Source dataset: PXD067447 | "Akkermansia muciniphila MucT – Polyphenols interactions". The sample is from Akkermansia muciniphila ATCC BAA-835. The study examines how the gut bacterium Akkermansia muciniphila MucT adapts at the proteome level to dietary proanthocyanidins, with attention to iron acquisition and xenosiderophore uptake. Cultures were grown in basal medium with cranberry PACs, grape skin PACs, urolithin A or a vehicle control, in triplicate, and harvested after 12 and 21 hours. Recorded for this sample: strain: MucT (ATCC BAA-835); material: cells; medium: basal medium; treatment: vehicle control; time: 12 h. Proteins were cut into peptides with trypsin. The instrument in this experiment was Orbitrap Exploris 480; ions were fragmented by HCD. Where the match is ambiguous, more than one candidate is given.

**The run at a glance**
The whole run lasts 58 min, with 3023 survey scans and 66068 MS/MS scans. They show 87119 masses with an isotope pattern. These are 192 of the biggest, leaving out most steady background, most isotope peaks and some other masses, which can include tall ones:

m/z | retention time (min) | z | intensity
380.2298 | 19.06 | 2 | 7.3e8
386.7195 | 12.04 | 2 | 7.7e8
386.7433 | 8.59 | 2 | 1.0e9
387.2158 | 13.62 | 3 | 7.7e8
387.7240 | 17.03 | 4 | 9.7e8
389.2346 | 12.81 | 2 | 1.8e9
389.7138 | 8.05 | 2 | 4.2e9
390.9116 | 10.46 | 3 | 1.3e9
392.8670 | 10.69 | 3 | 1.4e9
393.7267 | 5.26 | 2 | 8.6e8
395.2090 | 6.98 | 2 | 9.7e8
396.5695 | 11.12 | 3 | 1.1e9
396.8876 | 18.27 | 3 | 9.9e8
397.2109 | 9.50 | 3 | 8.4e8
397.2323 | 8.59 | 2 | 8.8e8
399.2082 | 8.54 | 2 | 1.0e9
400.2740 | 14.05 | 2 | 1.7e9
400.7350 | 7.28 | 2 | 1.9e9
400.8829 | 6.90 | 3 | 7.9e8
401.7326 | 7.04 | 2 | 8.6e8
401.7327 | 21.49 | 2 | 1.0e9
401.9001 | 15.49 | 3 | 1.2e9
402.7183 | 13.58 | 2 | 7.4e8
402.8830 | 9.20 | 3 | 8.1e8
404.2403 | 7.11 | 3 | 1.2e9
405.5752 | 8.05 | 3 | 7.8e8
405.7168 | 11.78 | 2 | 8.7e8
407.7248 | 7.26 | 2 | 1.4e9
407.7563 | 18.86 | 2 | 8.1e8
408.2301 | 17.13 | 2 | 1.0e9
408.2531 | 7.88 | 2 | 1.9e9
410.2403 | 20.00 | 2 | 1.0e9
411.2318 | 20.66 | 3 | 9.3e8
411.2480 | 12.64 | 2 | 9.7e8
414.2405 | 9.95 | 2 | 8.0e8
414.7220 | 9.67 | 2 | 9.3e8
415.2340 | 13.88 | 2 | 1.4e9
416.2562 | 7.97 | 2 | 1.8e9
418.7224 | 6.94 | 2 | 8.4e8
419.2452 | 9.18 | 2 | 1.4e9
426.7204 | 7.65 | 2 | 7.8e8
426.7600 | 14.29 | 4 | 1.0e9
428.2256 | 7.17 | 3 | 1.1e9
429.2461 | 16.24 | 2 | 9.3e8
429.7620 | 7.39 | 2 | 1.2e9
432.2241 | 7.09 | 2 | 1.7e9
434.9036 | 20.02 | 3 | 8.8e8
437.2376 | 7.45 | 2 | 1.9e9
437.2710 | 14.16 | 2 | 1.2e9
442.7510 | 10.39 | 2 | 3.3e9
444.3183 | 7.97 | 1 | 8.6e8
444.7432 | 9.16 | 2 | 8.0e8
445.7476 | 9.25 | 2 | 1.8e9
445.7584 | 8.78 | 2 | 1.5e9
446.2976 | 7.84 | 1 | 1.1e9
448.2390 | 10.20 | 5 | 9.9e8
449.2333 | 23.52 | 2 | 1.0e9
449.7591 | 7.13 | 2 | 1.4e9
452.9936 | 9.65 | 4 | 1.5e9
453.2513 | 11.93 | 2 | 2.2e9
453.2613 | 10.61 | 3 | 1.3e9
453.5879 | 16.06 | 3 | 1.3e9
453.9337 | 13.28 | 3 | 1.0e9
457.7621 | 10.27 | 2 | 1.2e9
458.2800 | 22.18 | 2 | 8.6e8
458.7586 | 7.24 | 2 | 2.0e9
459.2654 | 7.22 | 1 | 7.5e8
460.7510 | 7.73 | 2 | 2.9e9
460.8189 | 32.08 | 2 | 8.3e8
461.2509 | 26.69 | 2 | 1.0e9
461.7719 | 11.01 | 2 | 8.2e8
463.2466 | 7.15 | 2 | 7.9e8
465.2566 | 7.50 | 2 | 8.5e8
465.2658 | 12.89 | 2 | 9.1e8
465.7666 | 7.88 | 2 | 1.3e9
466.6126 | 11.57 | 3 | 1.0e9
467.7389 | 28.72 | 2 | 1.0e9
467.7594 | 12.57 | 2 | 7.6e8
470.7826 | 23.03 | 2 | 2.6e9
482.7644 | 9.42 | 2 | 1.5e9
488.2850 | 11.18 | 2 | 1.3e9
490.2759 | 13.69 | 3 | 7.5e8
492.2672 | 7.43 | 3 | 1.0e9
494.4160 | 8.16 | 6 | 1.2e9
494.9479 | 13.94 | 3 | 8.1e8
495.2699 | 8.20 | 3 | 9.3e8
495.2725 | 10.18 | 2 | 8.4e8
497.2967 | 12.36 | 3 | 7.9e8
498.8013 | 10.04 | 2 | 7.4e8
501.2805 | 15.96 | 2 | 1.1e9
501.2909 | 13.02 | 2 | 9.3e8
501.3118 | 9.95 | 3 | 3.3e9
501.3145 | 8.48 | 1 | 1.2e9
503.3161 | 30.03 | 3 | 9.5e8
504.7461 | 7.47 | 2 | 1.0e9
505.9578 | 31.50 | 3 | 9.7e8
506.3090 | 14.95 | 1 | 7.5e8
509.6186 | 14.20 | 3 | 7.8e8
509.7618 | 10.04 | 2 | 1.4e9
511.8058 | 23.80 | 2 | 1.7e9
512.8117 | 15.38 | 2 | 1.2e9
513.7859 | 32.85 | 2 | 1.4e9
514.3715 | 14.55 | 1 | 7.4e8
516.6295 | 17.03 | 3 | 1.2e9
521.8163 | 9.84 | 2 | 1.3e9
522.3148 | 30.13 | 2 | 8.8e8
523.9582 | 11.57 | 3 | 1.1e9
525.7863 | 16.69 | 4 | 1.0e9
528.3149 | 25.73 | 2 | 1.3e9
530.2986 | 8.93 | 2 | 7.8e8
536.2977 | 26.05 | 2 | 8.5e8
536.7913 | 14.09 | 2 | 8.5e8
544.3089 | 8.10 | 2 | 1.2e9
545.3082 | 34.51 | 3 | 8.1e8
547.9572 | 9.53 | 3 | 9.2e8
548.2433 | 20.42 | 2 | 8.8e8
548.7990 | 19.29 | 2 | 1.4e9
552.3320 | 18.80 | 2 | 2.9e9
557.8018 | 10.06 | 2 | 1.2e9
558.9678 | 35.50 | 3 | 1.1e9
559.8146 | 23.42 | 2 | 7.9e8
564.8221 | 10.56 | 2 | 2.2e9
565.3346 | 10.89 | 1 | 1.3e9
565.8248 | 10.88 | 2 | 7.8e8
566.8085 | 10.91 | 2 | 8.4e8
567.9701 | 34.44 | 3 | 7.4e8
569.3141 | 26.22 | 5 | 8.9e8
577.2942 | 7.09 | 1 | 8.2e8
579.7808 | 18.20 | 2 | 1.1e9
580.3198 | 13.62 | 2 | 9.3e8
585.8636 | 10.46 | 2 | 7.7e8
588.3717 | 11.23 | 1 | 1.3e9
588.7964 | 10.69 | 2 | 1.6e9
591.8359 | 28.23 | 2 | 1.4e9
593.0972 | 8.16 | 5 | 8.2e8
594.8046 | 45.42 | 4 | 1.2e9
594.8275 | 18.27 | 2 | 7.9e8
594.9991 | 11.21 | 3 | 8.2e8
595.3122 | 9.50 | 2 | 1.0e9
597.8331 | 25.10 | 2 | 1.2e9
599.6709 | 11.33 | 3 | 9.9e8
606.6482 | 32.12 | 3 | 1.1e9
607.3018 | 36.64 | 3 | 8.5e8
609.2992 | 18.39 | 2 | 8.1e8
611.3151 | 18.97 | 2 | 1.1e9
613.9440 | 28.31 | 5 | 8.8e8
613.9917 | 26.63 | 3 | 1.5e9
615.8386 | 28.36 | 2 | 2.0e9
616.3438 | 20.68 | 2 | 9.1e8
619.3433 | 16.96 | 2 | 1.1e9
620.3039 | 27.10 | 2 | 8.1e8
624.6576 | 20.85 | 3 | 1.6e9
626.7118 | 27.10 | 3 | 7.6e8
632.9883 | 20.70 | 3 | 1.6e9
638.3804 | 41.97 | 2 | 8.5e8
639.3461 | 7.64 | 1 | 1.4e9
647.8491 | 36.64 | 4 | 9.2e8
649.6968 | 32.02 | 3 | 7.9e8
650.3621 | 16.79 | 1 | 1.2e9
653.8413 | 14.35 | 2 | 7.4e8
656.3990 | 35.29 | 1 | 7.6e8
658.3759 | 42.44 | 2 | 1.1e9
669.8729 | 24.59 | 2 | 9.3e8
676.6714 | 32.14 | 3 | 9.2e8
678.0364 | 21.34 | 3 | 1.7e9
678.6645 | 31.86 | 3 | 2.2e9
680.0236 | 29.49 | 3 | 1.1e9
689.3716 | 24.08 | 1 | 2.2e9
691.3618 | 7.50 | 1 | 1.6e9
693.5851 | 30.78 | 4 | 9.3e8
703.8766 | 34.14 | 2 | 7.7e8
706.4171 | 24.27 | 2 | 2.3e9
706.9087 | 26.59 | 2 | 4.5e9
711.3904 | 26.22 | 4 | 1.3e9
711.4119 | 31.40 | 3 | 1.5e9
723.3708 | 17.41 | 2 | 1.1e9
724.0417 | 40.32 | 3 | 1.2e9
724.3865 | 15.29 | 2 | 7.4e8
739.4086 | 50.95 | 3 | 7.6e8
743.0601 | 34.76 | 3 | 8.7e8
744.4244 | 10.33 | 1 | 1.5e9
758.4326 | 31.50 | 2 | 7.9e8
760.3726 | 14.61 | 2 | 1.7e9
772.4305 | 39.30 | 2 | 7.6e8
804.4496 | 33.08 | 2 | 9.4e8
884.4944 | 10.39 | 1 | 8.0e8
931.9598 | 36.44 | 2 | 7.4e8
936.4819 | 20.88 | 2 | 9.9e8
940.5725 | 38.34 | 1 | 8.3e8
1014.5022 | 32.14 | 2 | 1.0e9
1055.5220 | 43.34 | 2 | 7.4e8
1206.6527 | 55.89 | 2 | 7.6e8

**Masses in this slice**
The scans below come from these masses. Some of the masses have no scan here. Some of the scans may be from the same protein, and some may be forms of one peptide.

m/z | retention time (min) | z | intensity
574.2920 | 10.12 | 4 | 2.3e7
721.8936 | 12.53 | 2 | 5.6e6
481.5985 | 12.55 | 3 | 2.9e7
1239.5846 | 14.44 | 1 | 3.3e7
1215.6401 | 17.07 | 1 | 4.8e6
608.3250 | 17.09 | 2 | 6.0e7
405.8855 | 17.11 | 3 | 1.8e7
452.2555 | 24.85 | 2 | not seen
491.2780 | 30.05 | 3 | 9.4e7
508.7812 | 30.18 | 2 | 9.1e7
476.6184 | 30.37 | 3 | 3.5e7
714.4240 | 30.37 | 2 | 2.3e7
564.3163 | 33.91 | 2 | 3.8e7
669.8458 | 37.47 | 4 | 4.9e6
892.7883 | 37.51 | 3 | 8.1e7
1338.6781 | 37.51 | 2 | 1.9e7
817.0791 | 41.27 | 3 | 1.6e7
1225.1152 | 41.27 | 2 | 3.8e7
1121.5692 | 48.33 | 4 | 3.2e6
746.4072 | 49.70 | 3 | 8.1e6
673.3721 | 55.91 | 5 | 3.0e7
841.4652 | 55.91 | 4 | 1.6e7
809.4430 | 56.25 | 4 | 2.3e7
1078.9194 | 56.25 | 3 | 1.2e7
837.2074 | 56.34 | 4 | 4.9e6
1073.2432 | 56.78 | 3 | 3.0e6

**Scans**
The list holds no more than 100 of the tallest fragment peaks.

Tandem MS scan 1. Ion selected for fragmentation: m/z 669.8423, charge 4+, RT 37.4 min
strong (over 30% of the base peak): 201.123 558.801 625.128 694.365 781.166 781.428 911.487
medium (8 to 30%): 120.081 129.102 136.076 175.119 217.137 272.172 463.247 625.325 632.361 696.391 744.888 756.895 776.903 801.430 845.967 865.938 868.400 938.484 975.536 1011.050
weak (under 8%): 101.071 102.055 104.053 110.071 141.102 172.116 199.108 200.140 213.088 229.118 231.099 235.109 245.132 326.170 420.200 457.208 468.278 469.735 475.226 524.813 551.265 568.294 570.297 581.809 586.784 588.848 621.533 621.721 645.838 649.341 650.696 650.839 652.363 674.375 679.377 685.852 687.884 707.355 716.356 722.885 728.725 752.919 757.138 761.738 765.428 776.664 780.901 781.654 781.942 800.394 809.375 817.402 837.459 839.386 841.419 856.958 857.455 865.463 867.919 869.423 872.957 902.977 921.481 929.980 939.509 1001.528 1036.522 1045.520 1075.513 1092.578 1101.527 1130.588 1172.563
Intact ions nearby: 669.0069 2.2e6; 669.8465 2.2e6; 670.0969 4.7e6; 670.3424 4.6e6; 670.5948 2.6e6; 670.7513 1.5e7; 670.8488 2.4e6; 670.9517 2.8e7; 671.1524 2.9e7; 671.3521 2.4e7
Peak assignments: y1 +R 175.119 | y9^2 581.809 | y10^2 +Q 645.838 | y11^2 +P 694.365 | y11^3 463.247 | y12^2 +T 744.888 | y13^2 +L 801.430 | y14^2 +Q 865.463 | y15^2 +E 929.980 | b2 +MI 245.132 | b4 +ET 475.226 | y11-17^2 685.852 | y17-17^2 1036.522 | b4-18 457.208 | b5-18 570.297 | a2 217.137 | immonium Q 101.071 | immonium E 102.055 | immonium M 104.053 | immonium F 120.081
Best match: MIETITEEQLTPQQAEFWVRAR (confidence 90%)
Source protein: Tetratricopeptide repeat protein (Amuc_1443, B2UKZ2)

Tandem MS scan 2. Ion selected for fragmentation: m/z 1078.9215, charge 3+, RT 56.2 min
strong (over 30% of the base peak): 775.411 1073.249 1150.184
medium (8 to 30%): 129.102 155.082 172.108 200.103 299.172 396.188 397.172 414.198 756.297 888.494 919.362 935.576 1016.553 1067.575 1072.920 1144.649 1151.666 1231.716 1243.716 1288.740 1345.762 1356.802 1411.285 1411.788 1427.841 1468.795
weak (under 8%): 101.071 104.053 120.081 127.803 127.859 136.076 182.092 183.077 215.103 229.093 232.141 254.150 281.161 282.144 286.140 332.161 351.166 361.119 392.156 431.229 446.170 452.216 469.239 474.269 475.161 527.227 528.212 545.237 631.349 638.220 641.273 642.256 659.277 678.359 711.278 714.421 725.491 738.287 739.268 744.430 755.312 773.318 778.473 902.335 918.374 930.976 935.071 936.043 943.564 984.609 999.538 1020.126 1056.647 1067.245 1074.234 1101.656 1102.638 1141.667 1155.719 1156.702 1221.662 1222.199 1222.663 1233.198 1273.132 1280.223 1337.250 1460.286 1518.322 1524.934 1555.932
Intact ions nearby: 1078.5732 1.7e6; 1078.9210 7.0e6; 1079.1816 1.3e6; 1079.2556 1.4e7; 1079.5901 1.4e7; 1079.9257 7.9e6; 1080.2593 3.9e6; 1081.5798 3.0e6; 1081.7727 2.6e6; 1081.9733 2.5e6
Peak assignments: y2 +GR 232.141 | y4 +LE 474.269 | y6 +GF 678.359 | y7 +P 775.411 | y8 +L 888.494 | y9 +Q 1016.553 | y10 +K 1144.649 | y11 +V 1243.716 | y12 +L 1356.802 | y13 +A 1427.841 | y13^2 714.421 | y14 +K 1555.932 | y14^2 778.473 | y17^2 +SLL 935.071 | y18^2 +V 984.609 | y19^2 +A 1020.126 | y20^2 +Y 1101.656 | y21^2 +P 1150.184 | y22^2 +Y 1231.716 | y23^2 +N 1288.740 | y24^2 +N 1345.762 | y25^2 +M 1411.285 | y26^2 +D 1468.795 | y27^2 +V 1518.322 | b2 +QA 200.103 | b3 +V 299.172 | b4 +D 414.198 | b5 +M 545.237 | b6 +N 659.277 | b7 +N 773.318 | y9-17 999.538 | y21-17^2 1141.667 | y23-17^2 1280.223 | y24-17^2 1337.250 | y26-17^2 1460.286 | b2-18 182.092 | b2-17 183.077 | b3-18 281.161 | b3-17 282.144 | b4-18 396.188 | b4-17 397.172 | b5-18 527.227 | b5-17 528.212 | b6-18 641.273 | b6-17 642.256 | b7-18 755.312 | b7-17 756.297 | b8-18 918.374 | b8-17 919.362 | b17-18^2 930.976 | b22-18^2 1221.662 | a1 101.071 | a2 172.108 | parent-18^3 1072.920 | parent-17^3 1073.249 | int. PG 155.082 | int. VD 215.103 | int. NN 229.093 | int. AVD 286.140 | int. PYA 332.161 | int. DMN 361.119 | int. NNY 392.156 | int. PYAV 431.229 | int. DMNN 475.161 | int. PYAVSL 631.349 | immonium M 104.053 | immonium F 120.081 | immonium Y 136.076 | y17^2 M+1 935.576 | y25^2 M+1 1411.788
Best match: QAVDMNNYPYAVSLLKALVKQLPGFLEGR (confidence 99%)
Source protein: Tetratricopeptide repeat protein (Amuc_1443, B2UKZ2)

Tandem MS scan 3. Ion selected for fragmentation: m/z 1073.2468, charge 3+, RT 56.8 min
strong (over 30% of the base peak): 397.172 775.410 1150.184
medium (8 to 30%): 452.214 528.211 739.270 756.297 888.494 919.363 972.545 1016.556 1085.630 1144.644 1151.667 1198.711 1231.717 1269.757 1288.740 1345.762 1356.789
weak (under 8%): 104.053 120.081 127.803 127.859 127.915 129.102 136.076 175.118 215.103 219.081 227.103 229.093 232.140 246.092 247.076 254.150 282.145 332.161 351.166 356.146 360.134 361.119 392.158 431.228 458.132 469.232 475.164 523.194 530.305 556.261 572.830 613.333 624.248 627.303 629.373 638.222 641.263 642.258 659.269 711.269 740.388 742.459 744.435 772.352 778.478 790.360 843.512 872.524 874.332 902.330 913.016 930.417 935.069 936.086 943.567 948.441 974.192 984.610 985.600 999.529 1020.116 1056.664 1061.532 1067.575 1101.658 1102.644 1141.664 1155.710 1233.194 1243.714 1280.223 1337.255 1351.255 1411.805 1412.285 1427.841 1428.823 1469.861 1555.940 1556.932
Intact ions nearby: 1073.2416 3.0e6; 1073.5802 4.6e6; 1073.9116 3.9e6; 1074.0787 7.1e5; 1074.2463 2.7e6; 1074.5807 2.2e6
Against scan 2, this peptide measures about 17.02 Da lighter. Recurring here: that scan's y17^2, y18^2, y19^2, y20^2, y21^2, y22^2, y23^2 and y24^2. Moved by the same mass: that scan's b3 to 282.145, b4 to 397.172, b5 to 528.211, b6 to 642.258, b7 to 756.297.
Peak assignments: y1 +R 175.118 | y2 +G 232.140 | y7 775.410 | y8 +L 888.494 | y9 +Q 1016.556 | y10 +K 1144.644 | y10^2 572.830 | y11 +V 1243.714 | y12 +L 1356.789 | y13 +A 1427.841 | y14 +K 1555.940 | y14^2 778.478 | y17^2 +SLL 935.069 | y18^2 +V 984.610 | y19^2 +A 1020.116 | y20^2 +Y 1101.658 | y21^2 +P 1150.184 | y22^2 +Y 1231.717 | y23^2 +N 1288.740 | y24^2 +N 1345.762 | b3 +(pyro)-QAV 282.145 | b4 +D 397.172 | b5 +M 528.211 | b6 +N 642.258 | b7 +N 756.297 | b8 +Y 919.363 | y9-17 999.529 | y21-17^2 1141.664 | y23-17^2 1280.223 | y24-17^2 1337.255 | b6-18 624.248 | b7-17 739.270 | b8-17 902.330 | a3 254.150 | parent-17^3 1067.575 | int. VD 215.103 | int. DM-28 219.081 | int. NN 229.093 | int. MN 246.092 | int. DM 247.076 | int. PYA 332.161 | int. MNN 360.134 | int. DMN 361.119 | int. NNY 392.158 | int. PYAV 431.228 | int. DMNN 475.164 | int. MNNY 523.194 | immonium M 104.053 | immonium F 120.081 | immonium Y 136.076 | y14 M+1 1556.932
Best match: (pyro)-QAVDMNNYPYAVSLLKALVKQLPGFLEGR (confidence 99%)
Source protein: Tetratricopeptide repeat protein (Amuc_1443, B2UKZ2)

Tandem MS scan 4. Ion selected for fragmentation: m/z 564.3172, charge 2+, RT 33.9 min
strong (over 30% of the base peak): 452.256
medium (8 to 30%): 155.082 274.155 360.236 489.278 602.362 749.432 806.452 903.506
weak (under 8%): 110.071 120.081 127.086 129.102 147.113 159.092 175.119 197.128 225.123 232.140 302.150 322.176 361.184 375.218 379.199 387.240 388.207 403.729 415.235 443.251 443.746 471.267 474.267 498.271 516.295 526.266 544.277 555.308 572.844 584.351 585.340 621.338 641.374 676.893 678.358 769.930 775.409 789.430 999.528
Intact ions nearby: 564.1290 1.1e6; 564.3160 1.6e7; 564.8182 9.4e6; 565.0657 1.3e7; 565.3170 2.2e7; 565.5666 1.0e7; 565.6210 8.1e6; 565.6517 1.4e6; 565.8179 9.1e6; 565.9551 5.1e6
Peak assignments: y1 +K 147.113 | y3 +GR 360.236 | y4 +E 489.278 | y5 +L 602.362 | y6 +F 749.432 | y6^2 375.218 | y7 +G 806.452 | y7^2 403.729 | y8 +P 903.506 | y8^2 452.256 | b2 +(pyro)-QL 225.123 | b3 +P 322.176 | b4 +G 379.199 | b5 +F 526.266 | y1-18 129.102 | y4-18 471.267 | y5-18 584.351 | y5-17 585.340 | y7-17 789.430 | y8-18^2 443.251 | y8-17^2 443.746 | b4-18 361.184 | b6-18 621.338 | a2 197.128 | a5 498.271 | parent-18^2 555.308 | int. PG-28 127.086 | int. PG 155.082 | int. PGF 302.150 | int. LPGF 415.235 | int. PGFLE 544.277 | immonium F 120.081
Best match: (pyro)-QLPGFLEGRK (confidence 99%)
Source protein: Tetratricopeptide repeat protein (Amuc_1443, B2UKZ2)

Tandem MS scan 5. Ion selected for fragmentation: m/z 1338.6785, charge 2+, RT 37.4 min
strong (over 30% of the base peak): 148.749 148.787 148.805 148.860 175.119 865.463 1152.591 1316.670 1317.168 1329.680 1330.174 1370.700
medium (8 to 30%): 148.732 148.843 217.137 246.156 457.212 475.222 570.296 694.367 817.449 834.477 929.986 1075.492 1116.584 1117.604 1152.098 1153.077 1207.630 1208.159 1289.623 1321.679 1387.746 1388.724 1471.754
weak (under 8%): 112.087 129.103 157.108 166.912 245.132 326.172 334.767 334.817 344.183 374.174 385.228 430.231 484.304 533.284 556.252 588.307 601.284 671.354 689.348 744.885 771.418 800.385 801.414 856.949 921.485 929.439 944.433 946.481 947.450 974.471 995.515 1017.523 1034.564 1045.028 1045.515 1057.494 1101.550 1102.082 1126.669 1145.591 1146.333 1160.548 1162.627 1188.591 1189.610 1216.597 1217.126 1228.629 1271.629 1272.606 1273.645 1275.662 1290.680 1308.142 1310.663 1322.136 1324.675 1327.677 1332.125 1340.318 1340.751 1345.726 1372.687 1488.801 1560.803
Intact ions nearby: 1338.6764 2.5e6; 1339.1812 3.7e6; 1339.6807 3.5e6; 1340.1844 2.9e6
The same neutral mass as scan 1, at another charge and at about the same time. The peaks in common include that scan's b2, b4, y1, y11^2, y12^2, y14^2 and y15^2.
Peak assignments: y1 +R 175.119 | y2 +A 246.156 | y6 834.477 | y8 +AE 1034.564 | y9 +Q 1162.627 | y10 +Q 1290.680 | y11 +P 1387.746 | y11^2 694.367 | y12^2 +T 744.885 | y14^2 +QL 865.463 | y15^2 +E 929.986 | y17^2 +TE 1045.028 | y18^2 +I 1101.550 | y19^2 +T 1152.098 | y20^2 +E 1216.597 | b2 +MI 245.132 | b3 +E 374.174 | b4 +T 475.222 | b5 +I 588.307 | b6 +T 689.348 | b8 +EE 947.450 | b9 +Q 1075.492 | b10 +L 1188.591 | b11 +T 1289.623 | y1-18 157.108 | y3-17 385.228 | y4-17 484.304 | y6-17 817.449 | y7-17 946.481 | y8-17 1017.523 | y9-17 1145.591 | y10-17 1273.645 | y11-17 1370.700 | y12-17 1471.754 | y14-17^2 856.949 | y15-17^2 921.485 | y20-18^2 1207.630 | b4-18 457.212 | b5-18 570.296 | b6-18 671.354 | b7-18 800.385 | b8-18 929.439 | b9-18 1057.494 | b11-18 1271.629 | b11-17 1272.606 | a2 217.137 | parent-18^2 1329.680 | parent-17^2 1330.174 | int. IET-18 326.172 | int. IET 344.183 | immonium R-17 112.087 | y19^2 M+1 1152.591
Best match: MIETITEEQLTPQQAEFWVRAR (confidence 99%)
Source protein: Tetratricopeptide repeat protein (Amuc_1443, B2UKZ2)

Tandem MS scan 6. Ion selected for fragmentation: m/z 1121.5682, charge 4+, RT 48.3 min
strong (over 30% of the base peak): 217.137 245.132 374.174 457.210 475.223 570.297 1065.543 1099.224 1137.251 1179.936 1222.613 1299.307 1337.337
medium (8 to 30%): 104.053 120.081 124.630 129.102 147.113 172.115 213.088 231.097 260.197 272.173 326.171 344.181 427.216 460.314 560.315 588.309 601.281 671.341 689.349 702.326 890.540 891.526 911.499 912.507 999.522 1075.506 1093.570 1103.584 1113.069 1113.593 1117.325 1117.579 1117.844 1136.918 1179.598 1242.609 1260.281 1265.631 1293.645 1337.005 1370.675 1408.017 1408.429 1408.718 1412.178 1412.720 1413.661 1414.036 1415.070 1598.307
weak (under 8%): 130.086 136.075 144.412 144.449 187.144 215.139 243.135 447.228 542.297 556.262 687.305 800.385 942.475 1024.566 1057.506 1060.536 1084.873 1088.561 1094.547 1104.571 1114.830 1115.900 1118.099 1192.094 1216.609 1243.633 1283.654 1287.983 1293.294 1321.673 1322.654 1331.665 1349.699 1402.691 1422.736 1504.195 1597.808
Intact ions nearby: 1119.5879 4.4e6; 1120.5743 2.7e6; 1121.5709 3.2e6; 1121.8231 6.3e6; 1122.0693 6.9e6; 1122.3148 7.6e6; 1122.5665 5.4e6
Against scan 5, the neutral mass is about 1806.90 Da heavier. Shared peaks include scan 5's b2, b3, b4, b5, b6 and b9. Moved by the same mass, divided by the ion's charge: scan 5's y11^2 to 1597.808 (y27^2 here).
Peak assignments: y1 +K 147.113 | y2 +L 260.197 | y3^2 +L 187.144 | y4 +S 460.314 | y8 890.540 | y12 1412.720 | y27^2 1597.808 | y27^3 1065.543 | y28^3 +T 1099.224 | y29^3 +L 1136.918 | y30^3 +Q 1179.598 | y31^3 +E 1222.613 | y32^3 +E 1265.631 | y33^3 +T 1299.307 | y34^3 +I 1337.005 | y35^3 +T 1370.675 | y36^4 +E 1060.536 | b2 +MI 245.132 | b3 +E 374.174 | b4 +T 475.223 | b5 +I 588.309 | b6 +T 689.349 | b9 +EEQ 1075.506 | y1-18 129.102 | y1-17 130.086 | b4-18 457.210 | b5-18 570.297 | b6-18 671.341 | b7-18 800.385 | b9-18 1057.506 | b21-18^2 1242.609 | a2 217.137 | a4 447.228 | parent-17^4 1117.325 | int. ET-18 213.088 | int. TI 215.139 | int. ET 231.097 | int. IE 243.135 | int. IET-18 326.171 | int. IET 344.181 | immonium M 104.053 | immonium F 120.081 | immonium Y 136.075 | parent-17^4 M+1 1117.579 | y29^3 M+1 1137.251 | y30^3 M+1 1179.936 | y34^3 M+1 1337.337 | y27^2 M+1 1598.307
Best match: MIETITEEQLTPQQAEFWVRARQAVDMNNYPYAVSLLK (confidence 90%)
Source protein: Tetratricopeptide repeat protein (Amuc_1443, B2UKZ2)

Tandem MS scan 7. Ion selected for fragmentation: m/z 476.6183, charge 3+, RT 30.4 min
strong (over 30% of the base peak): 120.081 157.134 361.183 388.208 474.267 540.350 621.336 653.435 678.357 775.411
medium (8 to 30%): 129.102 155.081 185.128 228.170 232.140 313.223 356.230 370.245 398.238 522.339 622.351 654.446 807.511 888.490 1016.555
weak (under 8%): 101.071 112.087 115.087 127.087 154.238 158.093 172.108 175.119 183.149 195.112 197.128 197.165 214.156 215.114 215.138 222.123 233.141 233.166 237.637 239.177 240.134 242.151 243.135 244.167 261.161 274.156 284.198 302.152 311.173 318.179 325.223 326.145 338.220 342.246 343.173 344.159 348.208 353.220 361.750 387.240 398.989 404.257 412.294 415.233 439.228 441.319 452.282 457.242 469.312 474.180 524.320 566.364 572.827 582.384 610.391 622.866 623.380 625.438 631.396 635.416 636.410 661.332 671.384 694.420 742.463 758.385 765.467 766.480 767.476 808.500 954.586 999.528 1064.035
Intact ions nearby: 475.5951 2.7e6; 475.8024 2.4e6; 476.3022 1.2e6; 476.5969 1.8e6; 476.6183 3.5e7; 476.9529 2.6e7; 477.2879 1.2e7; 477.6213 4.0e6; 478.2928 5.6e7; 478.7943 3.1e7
Relative to scan 2, this peptide measures about 1806.91 Da lighter. Recurring here: scan 2's y2, y4, y6, y7, y8 and y9.
Peak assignments: y1 +R 175.119 | y2 +G 232.140 | y3 +E 361.183 | y4 +L 474.267 | y4^2 237.637 | y5 +F 621.336 | y5^2 311.173 | y6 +G 678.357 | y7 +P 775.411 | y7^2 388.208 | y8 +L 888.490 | y9 +Q 1016.555 | y10^2 +K 572.827 | b2 +AL 185.128 | b3 +V 284.198 | b4 +K 412.294 | b5 +Q 540.350 | b6 +L 653.435 | b8 +PG 807.511 | b8^2 404.257 | b9 +F 954.586 | y1-17 158.093 | y2-17 215.114 | y3-18 343.173 | y3-17 344.159 | y4-17 457.242 | y6-17 661.332 | y7-17 758.385 | y9-17 999.528 | b5-18 522.339 | b6-17 636.410 | a2 157.134 | a6 625.438 | int. PG-28 127.087 | int. PG 155.081 | int. QL-28 214.156 | int. LE-28 215.138 | int. VK 228.170 | int. FL-28 233.166 | int. QL 242.151 | int. LE 243.135 | int. FL 261.161 | int. PGF 302.152 | int. GFL 318.179 | int. VKQ 356.230 | int. KQL 370.245 | int. LPGF 415.233 | int. LVKQ 469.312 | immonium Q 101.071 | immonium R-17 112.087 | immonium F 120.081
Best match: ALVKQLPGFLEGR (confidence 99%)
Source protein: Tetratricopeptide repeat protein (Amuc_1443, B2UKZ2)

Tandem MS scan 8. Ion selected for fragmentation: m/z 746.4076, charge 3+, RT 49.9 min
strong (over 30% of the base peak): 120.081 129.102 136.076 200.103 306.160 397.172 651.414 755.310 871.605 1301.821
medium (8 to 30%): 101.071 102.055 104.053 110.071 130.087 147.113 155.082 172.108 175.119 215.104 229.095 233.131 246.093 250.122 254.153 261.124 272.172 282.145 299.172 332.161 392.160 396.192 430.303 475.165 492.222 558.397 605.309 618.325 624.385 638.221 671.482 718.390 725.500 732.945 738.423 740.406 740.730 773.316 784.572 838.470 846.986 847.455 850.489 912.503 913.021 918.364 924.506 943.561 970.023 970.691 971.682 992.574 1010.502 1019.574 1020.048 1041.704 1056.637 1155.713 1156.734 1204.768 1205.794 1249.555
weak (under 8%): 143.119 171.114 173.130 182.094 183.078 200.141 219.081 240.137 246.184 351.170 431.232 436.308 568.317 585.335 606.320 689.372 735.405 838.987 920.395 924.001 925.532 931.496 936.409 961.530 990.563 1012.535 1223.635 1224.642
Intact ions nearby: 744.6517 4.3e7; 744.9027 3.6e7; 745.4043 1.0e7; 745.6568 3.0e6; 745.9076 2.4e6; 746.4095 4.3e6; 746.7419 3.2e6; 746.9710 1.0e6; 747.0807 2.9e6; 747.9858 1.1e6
Compared with scan 2, this peptide measures about 997.54 Da lighter. Recurring here: that scan's b2 and b3. Moved by the same mass, divided by the ion's charge: scan 2's y10 to 147.113 (y1 here), y13 to 430.303 (y4 here), y14 to 558.397 (y5 here), y17^2 to 436.308 (y8^2 here), y21^2 to 651.414 (y12^2 here).
Peak assignments: y1 +K 147.113 | y2 +V 246.184 | y4 +AL 430.303 | y5 +K 558.397 | y6 +L 671.482 | y7 +L 784.572 | y8 +S 871.605 | y8^2 436.308 | y10 +AV 1041.704 | y11 +Y 1204.768 | y12 +P 1301.821 | y12^2 651.414 | y13^2 +Y 732.945 | y15^2 +NN 846.986 | y16^2 +M 912.503 | y17^2 +D 970.023 | b2 +QA 200.103 | b3 +V 299.172 | y1-18 129.102 | y1-17 130.087 | y15-17^2 838.470 | b2-18 182.094 | b2-17 183.078 | b3-17 282.145 | b4-18 396.192 | b4-17 397.172 | b7-18 755.310 | a1 101.071 | a2 172.108 | parent-18^3 740.406 | parent-17^3 740.730 | int. AV-28 143.119 | int. AV 171.114 | int. KA 200.141 | int. VD 215.104 | int. NN 229.095 | int. YP-28 233.131 | int. MN 246.093 | int. YP 261.124 | int. PYA 332.161 | int. NNY 392.160 | int. PYAV 431.232 | immonium M 104.053 | immonium Y 136.076
Best match: QAVDMNNYPYAVSLLKALVK (confidence 99%)
Source protein: Tetratricopeptide repeat protein (Amuc_1443, B2UKZ2)

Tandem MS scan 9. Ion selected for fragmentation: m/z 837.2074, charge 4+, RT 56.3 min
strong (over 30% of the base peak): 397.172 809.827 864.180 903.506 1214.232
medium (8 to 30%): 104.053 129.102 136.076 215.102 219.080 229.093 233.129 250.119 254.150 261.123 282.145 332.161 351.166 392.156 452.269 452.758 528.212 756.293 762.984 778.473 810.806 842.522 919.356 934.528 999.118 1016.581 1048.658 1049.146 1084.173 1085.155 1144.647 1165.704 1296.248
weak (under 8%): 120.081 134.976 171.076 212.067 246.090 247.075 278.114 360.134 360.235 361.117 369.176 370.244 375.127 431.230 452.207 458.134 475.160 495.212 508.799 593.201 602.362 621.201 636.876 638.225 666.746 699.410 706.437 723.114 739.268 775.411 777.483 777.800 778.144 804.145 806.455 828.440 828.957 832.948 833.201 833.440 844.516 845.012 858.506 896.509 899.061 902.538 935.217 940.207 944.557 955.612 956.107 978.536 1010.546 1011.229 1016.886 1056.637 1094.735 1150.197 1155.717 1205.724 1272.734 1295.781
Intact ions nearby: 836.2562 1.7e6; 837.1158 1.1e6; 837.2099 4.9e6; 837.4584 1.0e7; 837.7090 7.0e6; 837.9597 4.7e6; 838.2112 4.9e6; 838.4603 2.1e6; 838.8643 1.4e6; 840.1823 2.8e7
Compared with scan 3, this peptide measures about 128.08 Da heavier. The peaks in common include scan 3's b3, b4, b5, b7 and b8. Moved by the same mass, divided by the ion's charge: that scan's y7 to 903.506 (y8 here), y8 to 1016.581 (y9 here), y9 to 1144.647 (y10 here), y10 to 1272.734 (y11 here), y10^2 to 636.876 (y11^2 here).
Peak assignments: y3 +GRK 360.235 | y5 +LE 602.362 | y7 +GF 806.455 | y8 +P 903.506 | y9 +L 1016.581 | y9^2 508.799 | y10 +Q 1144.647 | y11 +K 1272.734 | y11^2 636.876 | y14^2 +ALV 778.473 | y15^2 +K 842.522 | y16^2 +L 899.061 | y17^2 +L 955.612 | y18^2 +S 999.118 | y19^2 +V 1048.658 | y20^2 +A 1084.173 | y20^3 723.114 | y21^2 +Y 1165.704 | y22^2 +P 1214.232 | y22^3 809.827 | y23^3 +Y 864.180 | y25^3 +NN 940.207 | b3 +(pyro)-QAV 282.145 | b4 +D 397.172 | b5 +M 528.212 | b7 +NN 756.293 | b8 +Y 919.356 | y1-18 129.102 | y22-17^2 1205.724 | b7-17 739.268 | a3 254.150 | a4 369.176 | parent-17^4 832.948 | int. VD 215.102 | int. DM-28 219.080 | int. NN 229.093 | int. YP-28 233.129 | int. MN 246.090 | int. DM 247.075 | int. NY-28 250.119 | int. YP 261.123 | int. NY 278.114 | int. PYA 332.161 | int. MNN 360.134 | int. DMN 361.117 | int. KQL 370.244 | int. NNY 392.156 | int. PYAV 431.230 | int. DMNN 475.160 | immonium M 104.053 | immonium F 120.081 | immonium Y 136.076 | parent-17^4 M+1 833.201 | y17^2 M+1 956.107
Best match: (pyro)-QAVDMNNYPYAVSLLKALVKQLPGFLEGRK (confidence 99%)
Source protein: Tetratricopeptide repeat protein (Amuc_1443, B2UKZ2)

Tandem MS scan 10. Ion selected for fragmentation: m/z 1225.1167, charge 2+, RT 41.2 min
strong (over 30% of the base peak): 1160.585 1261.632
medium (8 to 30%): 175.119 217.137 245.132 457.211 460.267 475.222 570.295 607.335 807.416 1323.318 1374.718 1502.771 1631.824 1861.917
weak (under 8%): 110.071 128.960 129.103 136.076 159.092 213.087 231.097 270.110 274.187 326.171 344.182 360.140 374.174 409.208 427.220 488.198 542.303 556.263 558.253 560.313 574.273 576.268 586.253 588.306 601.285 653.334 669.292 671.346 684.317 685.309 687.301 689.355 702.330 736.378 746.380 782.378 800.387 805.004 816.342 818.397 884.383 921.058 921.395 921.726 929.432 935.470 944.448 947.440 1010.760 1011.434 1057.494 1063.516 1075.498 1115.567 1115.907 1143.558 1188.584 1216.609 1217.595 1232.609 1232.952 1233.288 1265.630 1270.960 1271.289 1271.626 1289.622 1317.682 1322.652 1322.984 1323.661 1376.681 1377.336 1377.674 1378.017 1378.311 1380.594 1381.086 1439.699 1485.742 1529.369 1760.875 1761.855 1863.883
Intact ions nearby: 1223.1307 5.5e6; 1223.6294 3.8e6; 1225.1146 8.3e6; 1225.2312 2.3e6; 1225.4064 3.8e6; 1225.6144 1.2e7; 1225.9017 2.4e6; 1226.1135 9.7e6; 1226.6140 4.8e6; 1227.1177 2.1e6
Against scan 1, the neutral mass is about 227.12 Da lighter. Shared peaks include that scan's b2, b4 and y1.
Peak assignments: y1 +R 175.119 | y2 +V 274.187 | y3 +W 460.267 | y4 +F 607.335 | y5 +E 736.378 | y6 +A 807.416 | y7 +Q 935.470 | y9 +PQ 1160.585 | y10 +T 1261.632 | y11 +L 1374.718 | y12 +Q 1502.771 | y13 +E 1631.824 | y14 +E 1760.875 | y15 +T 1861.917 | b2 +MI 245.132 | b3 +E 374.174 | b4 +T 475.222 | b5 +I 588.306 | b6 +T 689.355 | b7 +E 818.397 | b8 +E 947.440 | b9 +Q 1075.498 | b10 +L 1188.584 | b11 +T 1289.622 | y9-17 1143.558 | y12-17 1485.742 | b4-18 457.211 | b5-18 570.295 | b6-18 671.346 | b7-18 800.387 | b8-18 929.432 | b9-18 1057.494 | b11-18 1271.626 | a2 217.137 | a5 560.313 | int. ET-18 213.087 | int. ET 231.097 | int. IET-18 326.171 | int. IET 344.182 | int. TEE 360.140 | int. TEEQ 488.198 | immonium W 159.092
Best match: MIETITEEQLTPQQAEFWVR (confidence 90%)
Source protein: Tetratricopeptide repeat protein (Amuc_1443, B2UKZ2)

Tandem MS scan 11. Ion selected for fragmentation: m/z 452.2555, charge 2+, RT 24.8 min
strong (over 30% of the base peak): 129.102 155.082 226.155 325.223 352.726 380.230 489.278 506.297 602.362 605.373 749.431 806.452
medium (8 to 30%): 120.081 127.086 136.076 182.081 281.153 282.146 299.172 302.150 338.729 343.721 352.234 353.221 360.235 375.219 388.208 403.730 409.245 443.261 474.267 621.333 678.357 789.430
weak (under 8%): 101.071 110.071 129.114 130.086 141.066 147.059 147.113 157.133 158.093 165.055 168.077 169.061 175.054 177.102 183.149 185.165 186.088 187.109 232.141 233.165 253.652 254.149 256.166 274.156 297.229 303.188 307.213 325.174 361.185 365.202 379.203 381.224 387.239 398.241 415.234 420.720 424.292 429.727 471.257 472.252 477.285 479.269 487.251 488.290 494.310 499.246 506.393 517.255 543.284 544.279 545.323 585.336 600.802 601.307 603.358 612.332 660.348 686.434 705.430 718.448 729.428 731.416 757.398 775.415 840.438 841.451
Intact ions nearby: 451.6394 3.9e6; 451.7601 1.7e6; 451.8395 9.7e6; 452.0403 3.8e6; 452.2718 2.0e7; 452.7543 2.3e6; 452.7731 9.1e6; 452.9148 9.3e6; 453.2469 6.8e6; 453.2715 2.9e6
Against scan 4, the neutral mass is about 224.12 Da lighter. Recurring here: scan 4's y1, y3, y4, y5, y6, y6^2, y7 and y7^2. Shifted by that mass: that scan's b4 to 155.082 (b2 here), b5 to 302.150 (b3 here).
Peak assignments: y1 +K 147.113 | y3 +GR 360.235 | y4 +E 489.278 | y5 +L 602.362 | y6 +F 749.431 | y6^2 375.219 | y7 +G 806.452 | y7^2 403.730 | b2 +PG 155.082 | b3 +F 302.150 | b4 +L 415.234 | b5 +E 544.279 | b7 +GR 757.398 | b7^2 379.203 | y1-18 129.102 | y1-17 130.086 | y4-17 472.252 | y5-17 585.336 | y6-18 731.416 | y7-17 789.430 | a2 127.086 | a3 274.156 | a4 387.239 | immonium F 120.081 | immonium R 129.114
Best match: PGFLEGRK (confidence 99%)
Source protein: Tetratricopeptide repeat protein (Amuc_1443, B2UKZ2)

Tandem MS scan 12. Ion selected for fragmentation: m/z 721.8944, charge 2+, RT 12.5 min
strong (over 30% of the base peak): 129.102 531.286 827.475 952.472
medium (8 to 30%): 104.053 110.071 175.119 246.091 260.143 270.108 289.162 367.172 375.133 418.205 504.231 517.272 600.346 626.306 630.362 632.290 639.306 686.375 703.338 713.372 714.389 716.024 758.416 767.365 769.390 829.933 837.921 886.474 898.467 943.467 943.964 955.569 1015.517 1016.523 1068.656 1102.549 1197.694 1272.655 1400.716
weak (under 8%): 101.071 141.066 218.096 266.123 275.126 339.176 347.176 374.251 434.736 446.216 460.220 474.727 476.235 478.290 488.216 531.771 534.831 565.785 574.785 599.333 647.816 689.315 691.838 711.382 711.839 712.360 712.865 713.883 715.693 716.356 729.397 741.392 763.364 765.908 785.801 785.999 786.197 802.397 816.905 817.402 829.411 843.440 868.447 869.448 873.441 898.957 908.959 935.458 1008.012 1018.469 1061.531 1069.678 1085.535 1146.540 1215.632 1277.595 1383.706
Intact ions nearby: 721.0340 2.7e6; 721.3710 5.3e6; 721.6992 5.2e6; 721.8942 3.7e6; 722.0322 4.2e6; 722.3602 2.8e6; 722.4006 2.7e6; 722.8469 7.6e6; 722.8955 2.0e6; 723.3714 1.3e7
Peak assignments: y1 +R 175.119 | y3 +AK 374.251 | y5 +PE 600.346 | y6 +N 714.389 | y7 +L 827.475 | y8 +K 955.569 | y8^2 478.290 | y9 +I 1068.656 | y9^2 534.831 | y10 +E 1197.694 | y11^2 +C(pam) 686.375 | b2 +AC(pam) 246.091 | b3 +E 375.133 | b4 +I 488.216 | b6 +KL 729.397 | b7 +N 843.440 | b6-18 711.382 | a2 218.096 | a4 460.220
Best match: AC(pam)EIKLNPEAKR (confidence 90%)
Source protein: Tetratricopeptide repeat protein (Amuc_1443, B2UKZ2)

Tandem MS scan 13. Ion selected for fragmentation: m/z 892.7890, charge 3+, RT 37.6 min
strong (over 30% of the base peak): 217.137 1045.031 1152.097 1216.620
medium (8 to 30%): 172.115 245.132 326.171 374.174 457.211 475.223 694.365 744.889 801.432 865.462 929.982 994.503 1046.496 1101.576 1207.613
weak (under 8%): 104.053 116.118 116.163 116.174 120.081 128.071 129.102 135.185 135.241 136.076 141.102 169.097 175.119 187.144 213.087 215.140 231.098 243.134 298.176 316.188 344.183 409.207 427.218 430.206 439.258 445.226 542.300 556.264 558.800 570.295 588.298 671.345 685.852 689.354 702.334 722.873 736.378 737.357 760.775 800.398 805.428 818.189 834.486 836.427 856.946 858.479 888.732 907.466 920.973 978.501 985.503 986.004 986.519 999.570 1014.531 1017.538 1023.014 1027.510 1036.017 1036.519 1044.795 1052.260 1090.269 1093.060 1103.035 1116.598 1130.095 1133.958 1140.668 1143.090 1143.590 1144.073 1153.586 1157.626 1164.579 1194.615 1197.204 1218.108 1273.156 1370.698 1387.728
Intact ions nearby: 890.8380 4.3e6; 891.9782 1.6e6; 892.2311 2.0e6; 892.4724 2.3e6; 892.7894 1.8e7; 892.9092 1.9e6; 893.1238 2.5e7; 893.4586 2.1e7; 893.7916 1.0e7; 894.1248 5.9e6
Same neutral mass as scan 5, at another charge and at about the same time. The peaks in common include scan 5's y11, y11^2, y12^2, y14^2, y15^2, y17^2, y19^2 and y20^2.
Peak assignments: y1 +R 175.119 | y11 1387.728 | y11^2 694.365 | y12^2 +T 744.889 | y13^2 +L 801.432 | y14^2 +Q 865.462 | y15^2 +E 929.982 | y16^2 +E 994.503 | y17^2 +T 1045.031 | y18^2 +I 1101.576 | y19^2 +T 1152.097 | y20^2 +E 1216.620 | y21^2 +I 1273.156 | b2 +MI 245.132 | b3 +E 374.174 | b4 +T 475.223 | b6 +IT 689.354 | y11-17 1370.698 | y11-17^2 685.852 | y12-17^2 736.378 | y14-17^2 856.946 | y15-18^2 920.973 | y16-18^2 985.503 | y17-18^2 1036.017 | y17-17^2 1036.519 | y18-17^2 1093.060 | y19-18^2 1143.090 | y19-17^2 1143.590 | y20-18^2 1207.613 | b4-18 457.211 | b5-18 570.295 | b6-18 671.345 | a2 217.137 | int. TI-28 187.144 | int. ET-18 213.087 | int. TI 215.140 | int. ET 231.098 | int. IE 243.134 | int. TIT-18 298.176 | int. TIT 316.188 | int. IET-18 326.171 | int. IET 344.183 | int. ETIT 445.226 | immonium M 104.053 | immonium F 120.081 | y16-18^2 M+1 986.004
Best match: MIETITEEQLTPQQAEFWVRAR (confidence 99%)
Source protein: Tetratricopeptide repeat protein (Amuc_1443, B2UKZ2)

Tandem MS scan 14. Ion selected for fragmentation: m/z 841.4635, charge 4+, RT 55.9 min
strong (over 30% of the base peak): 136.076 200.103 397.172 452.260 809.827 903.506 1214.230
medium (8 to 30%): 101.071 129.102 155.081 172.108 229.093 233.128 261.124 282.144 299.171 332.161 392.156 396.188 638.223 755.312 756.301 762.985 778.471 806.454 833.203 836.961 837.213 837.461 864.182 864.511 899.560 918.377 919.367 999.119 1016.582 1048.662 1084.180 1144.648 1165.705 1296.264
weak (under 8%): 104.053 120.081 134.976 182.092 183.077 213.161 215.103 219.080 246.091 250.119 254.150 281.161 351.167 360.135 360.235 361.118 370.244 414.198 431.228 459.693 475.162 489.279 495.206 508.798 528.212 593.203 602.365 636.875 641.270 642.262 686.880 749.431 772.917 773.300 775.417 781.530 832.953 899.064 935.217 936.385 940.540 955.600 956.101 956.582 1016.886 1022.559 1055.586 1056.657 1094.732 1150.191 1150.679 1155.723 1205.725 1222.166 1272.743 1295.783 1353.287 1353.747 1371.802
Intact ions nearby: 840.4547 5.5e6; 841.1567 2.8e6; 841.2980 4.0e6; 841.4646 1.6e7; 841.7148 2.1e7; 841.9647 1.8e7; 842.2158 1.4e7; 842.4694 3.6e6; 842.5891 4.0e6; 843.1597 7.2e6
Relative to scan 9, this peptide measures about 17.02 Da heavier. Recurring here: scan 9's y17^2, y18^2, y19^2, y20^2, y21^2, y22^2, y22^3 and y23^3. Moved by the same mass: scan 9's b3 to 299.171, b4 to 414.198, b8 to 936.385.
Peak assignments: y3 +GRK 360.235 | y4 +E 489.279 | y5 +L 602.365 | y6 +F 749.431 | y7 +G 806.454 | y8 +P 903.506 | y8^2 452.260 | y9 +L 1016.582 | y9^2 508.798 | y10 +Q 1144.648 | y11 +K 1272.743 | y11^2 636.875 | y12 +V 1371.802 | y14^2 +AL 778.471 | y16^2 +LK 899.064 | y17^2 +L 955.600 | y18^2 +S 999.119 | y19^2 +V 1048.662 | y20^2 +A 1084.180 | y21^2 +Y 1165.705 | y22^2 +P 1214.230 | y22^3 809.827 | y23^3 +Y 864.182 | b2 +QA 200.103 | b3 +V 299.171 | b4 +D 414.198 | b8 936.385 | y1-18 129.102 | y22-17^2 1205.725 | b2-18 182.092 | b2-17 183.077 | b3-18 281.161 | b3-17 282.144 | b4-18 396.188 | b4-17 397.172 | b5-17 528.212 | b6-18 641.270 | b6-17 642.262 | b7-18 755.312 | b7-17 756.301 | b8-18 918.377 | b8-17 919.367 | b22-17^2 1222.166 | a1 101.071 | a2 172.108 | parent-18^4 836.961 | parent-17^4 837.213 | int. PG 155.081 | int. LV 213.161 | int. VD 215.103 | int. NN 229.093 | int. YP-28 233.128 | int. MN 246.091 | int. YP 261.124 | int. PYA 332.161 | int. MNN 360.135 | int. DMN 361.118 | int. KQL 370.244 | int. NNY 392.156 | int. PYAV 431.228 | int. DMNN 475.162 | immonium M 104.053 | immonium F 120.081 | immonium Y 136.076 | parent-17^4 M+1 837.461 | y23^3 M+1 864.511 | y16^2 M+1 899.560 | y17^2 M+1 956.101
Best match: QAVDMNNYPYAVSLLKALVKQLPGFLEGRK (confidence 99%)
Source protein: Tetratricopeptide repeat protein (Amuc_1443, B2UKZ2)

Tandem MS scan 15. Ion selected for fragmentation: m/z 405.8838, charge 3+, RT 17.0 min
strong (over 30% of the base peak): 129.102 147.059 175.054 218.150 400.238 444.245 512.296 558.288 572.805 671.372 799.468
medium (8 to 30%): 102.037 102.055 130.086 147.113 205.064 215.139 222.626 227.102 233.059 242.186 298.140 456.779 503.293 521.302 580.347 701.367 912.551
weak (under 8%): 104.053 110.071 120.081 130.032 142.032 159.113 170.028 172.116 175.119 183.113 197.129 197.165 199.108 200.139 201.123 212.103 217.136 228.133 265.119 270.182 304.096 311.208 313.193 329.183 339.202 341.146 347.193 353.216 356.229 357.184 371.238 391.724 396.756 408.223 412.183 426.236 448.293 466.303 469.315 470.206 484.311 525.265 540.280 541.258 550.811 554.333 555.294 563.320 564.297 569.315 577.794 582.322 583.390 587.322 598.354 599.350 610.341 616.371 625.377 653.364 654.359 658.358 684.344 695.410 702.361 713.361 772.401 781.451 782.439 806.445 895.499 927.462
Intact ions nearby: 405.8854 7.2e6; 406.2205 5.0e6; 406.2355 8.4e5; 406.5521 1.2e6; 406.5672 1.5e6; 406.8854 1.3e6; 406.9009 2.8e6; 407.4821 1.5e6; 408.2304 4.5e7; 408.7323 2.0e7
Peak assignments: y1 +K 147.113 | y2 +A 218.150 | y3 +E 347.193 | y4 +P 444.245 | y4^2 222.626 | y5 +N 558.288 | y6 +L 671.372 | y7 +K 799.468 | y7^2 400.238 | y8 +I 912.551 | y8^2 456.779 | y9^2 +E 521.302 | y10^2 +C 572.805 | b2 +AC 175.054 | b3 +E 304.096 | b6 +IKL 658.358 | b7 +N 772.401 | y1-18 129.102 | y1-17 130.086 | y2-18 200.139 | y2-17 201.123 | y3-18 329.183 | y4-18 426.236 | y5-18 540.280 | y5-17 541.258 | y6-18 653.364 | y7-18 781.451 | y7-17 782.439 | y7-17^2 391.724 | y9-18^2 512.296 | y10-17^2 564.297 | a2 147.059 | int. PE-28 199.108 | int. CE-28 205.064 | int. NP 212.103 | int. PE 227.102 | int. LN 228.133 | int. CE 233.059 | int. IK 242.186 | int. PEA 298.140 | int. NPE 341.146 | int. KLN 356.229 | int. NPEA 412.183 | int. IKLN 469.315 | int. EIKL 484.311 | immonium E 102.055
Best match: ACEIKLNPEAK (confidence 99%)
Source protein: Tetratricopeptide repeat protein (Amuc_1443, B2UKZ2)

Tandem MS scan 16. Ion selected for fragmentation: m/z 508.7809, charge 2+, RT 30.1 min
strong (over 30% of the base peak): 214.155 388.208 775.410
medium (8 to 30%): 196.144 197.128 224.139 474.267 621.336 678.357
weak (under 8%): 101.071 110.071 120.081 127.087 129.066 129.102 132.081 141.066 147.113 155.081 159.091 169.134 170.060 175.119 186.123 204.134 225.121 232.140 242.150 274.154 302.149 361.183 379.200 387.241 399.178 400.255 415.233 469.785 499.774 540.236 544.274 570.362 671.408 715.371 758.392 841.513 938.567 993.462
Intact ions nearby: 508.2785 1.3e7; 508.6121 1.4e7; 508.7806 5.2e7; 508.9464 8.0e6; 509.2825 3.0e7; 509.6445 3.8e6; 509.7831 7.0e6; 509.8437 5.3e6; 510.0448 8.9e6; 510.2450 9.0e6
Compared with scan 7, the neutral mass is about 411.29 Da lighter. The peaks in common include scan 7's y1, y2, y3, y4, y5, y6, y7 and y7^2. Shifted by that mass: scan 7's b6 to 242.150 (b2 here).
Peak assignments: y1 +R 175.119 | y2 +G 232.140 | y3 +E 361.183 | y4 +L 474.267 | y5 +F 621.336 | y6 +G 678.357 | y7 +P 775.410 | y7^2 388.208 | b2 +QL 242.150 | b2-18 224.139 | b2-17 225.121 | b4-17 379.200 | a1 101.071 | a2 214.155 | parent-18^2 499.774 | int. PG-28 127.087 | int. PG 155.081 | int. PGF 302.149 | int. LPGF 415.233 | int. PGFLE 544.274 | immonium F 120.081
Best match: QLPGFLEGR (confidence 99%)
Source protein: Tetratricopeptide repeat protein (Amuc_1443, B2UKZ2)
Probable second peptide in the scan: WFNHPGLTGLPVGK [z=3] - y1 147.113 | y2 204.134 | y4 400.255 | y6 570.362 | y7 671.408 | y9 841.513 | y10 938.567

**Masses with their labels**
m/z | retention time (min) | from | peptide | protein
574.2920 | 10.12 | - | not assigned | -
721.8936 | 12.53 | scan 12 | AC(pam)EIKLNPEAKR | Tetratricopeptide repeat protein (B2UKZ2)
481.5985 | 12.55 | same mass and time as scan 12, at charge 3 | AC(pam)EIKLNPEAKR | Tetratricopeptide repeat protein (B2UKZ2)
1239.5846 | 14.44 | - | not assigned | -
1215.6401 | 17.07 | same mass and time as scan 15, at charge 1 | ACEIKLNPEAK | Tetratricopeptide repeat protein (B2UKZ2)
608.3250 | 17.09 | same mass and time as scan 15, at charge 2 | ACEIKLNPEAK | Tetratricopeptide repeat protein (B2UKZ2)
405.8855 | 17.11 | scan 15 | ACEIKLNPEAK | Tetratricopeptide repeat protein (B2UKZ2)
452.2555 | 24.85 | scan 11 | PGFLEGRK | Tetratricopeptide repeat protein (B2UKZ2)
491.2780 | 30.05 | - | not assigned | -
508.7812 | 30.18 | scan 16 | QLPGFLEGR | Tetratricopeptide repeat protein (B2UKZ2)
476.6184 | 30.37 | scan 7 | ALVKQLPGFLEGR | Tetratricopeptide repeat protein (B2UKZ2)
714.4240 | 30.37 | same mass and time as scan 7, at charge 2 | ALVKQLPGFLEGR | Tetratricopeptide repeat protein (B2UKZ2)
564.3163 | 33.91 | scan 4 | (pyro)-QLPGFLEGRK | Tetratricopeptide repeat protein (B2UKZ2)
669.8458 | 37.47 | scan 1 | MIETITEEQLTPQQAEFWVRAR | Tetratricopeptide repeat protein (B2UKZ2)
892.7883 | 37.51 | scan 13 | MIETITEEQLTPQQAEFWVRAR | Tetratricopeptide repeat protein (B2UKZ2)
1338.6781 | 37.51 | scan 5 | MIETITEEQLTPQQAEFWVRAR | Tetratricopeptide repeat protein (B2UKZ2)
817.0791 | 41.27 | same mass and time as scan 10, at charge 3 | MIETITEEQLTPQQAEFWVR | Tetratricopeptide repeat protein (B2UKZ2)
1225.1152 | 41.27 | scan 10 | MIETITEEQLTPQQAEFWVR | Tetratricopeptide repeat protein (B2UKZ2)
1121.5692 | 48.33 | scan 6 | MIETITEEQLTPQQAEFWVRARQAVDMNNYPYAVSLLK | Tetratricopeptide repeat protein (B2UKZ2)
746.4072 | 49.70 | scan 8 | QAVDMNNYPYAVSLLKALVK | Tetratricopeptide repeat protein (B2UKZ2)
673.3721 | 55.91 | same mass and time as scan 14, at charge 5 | QAVDMNNYPYAVSLLKALVKQLPGFLEGRK | Tetratricopeptide repeat protein (B2UKZ2)
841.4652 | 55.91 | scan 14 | QAVDMNNYPYAVSLLKALVKQLPGFLEGRK | Tetratricopeptide repeat protein (B2UKZ2)
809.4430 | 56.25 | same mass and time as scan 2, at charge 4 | QAVDMNNYPYAVSLLKALVKQLPGFLEGR | Tetratricopeptide repeat protein (B2UKZ2)
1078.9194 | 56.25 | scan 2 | QAVDMNNYPYAVSLLKALVKQLPGFLEGR | Tetratricopeptide repeat protein (B2UKZ2)
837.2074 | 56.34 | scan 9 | (pyro)-QAVDMNNYPYAVSLLKALVKQLPGFLEGRK | Tetratricopeptide repeat protein (B2UKZ2)
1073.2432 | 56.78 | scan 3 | (pyro)-QAVDMNNYPYAVSLLKALVKQLPGFLEGR | Tetratricopeptide repeat protein (B2UKZ2)

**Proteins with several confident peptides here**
- Scans 1, 2, 3, 4, 5, 6, 7, 8, 9, 10, 11, 12, 13, 14, 15 and 16: 12 peptides of Tetratricopeptide repeat protein (Amuc_1443, B2UKZ2). These scans cover residues 1-52 and 56-67 of its 460 residues.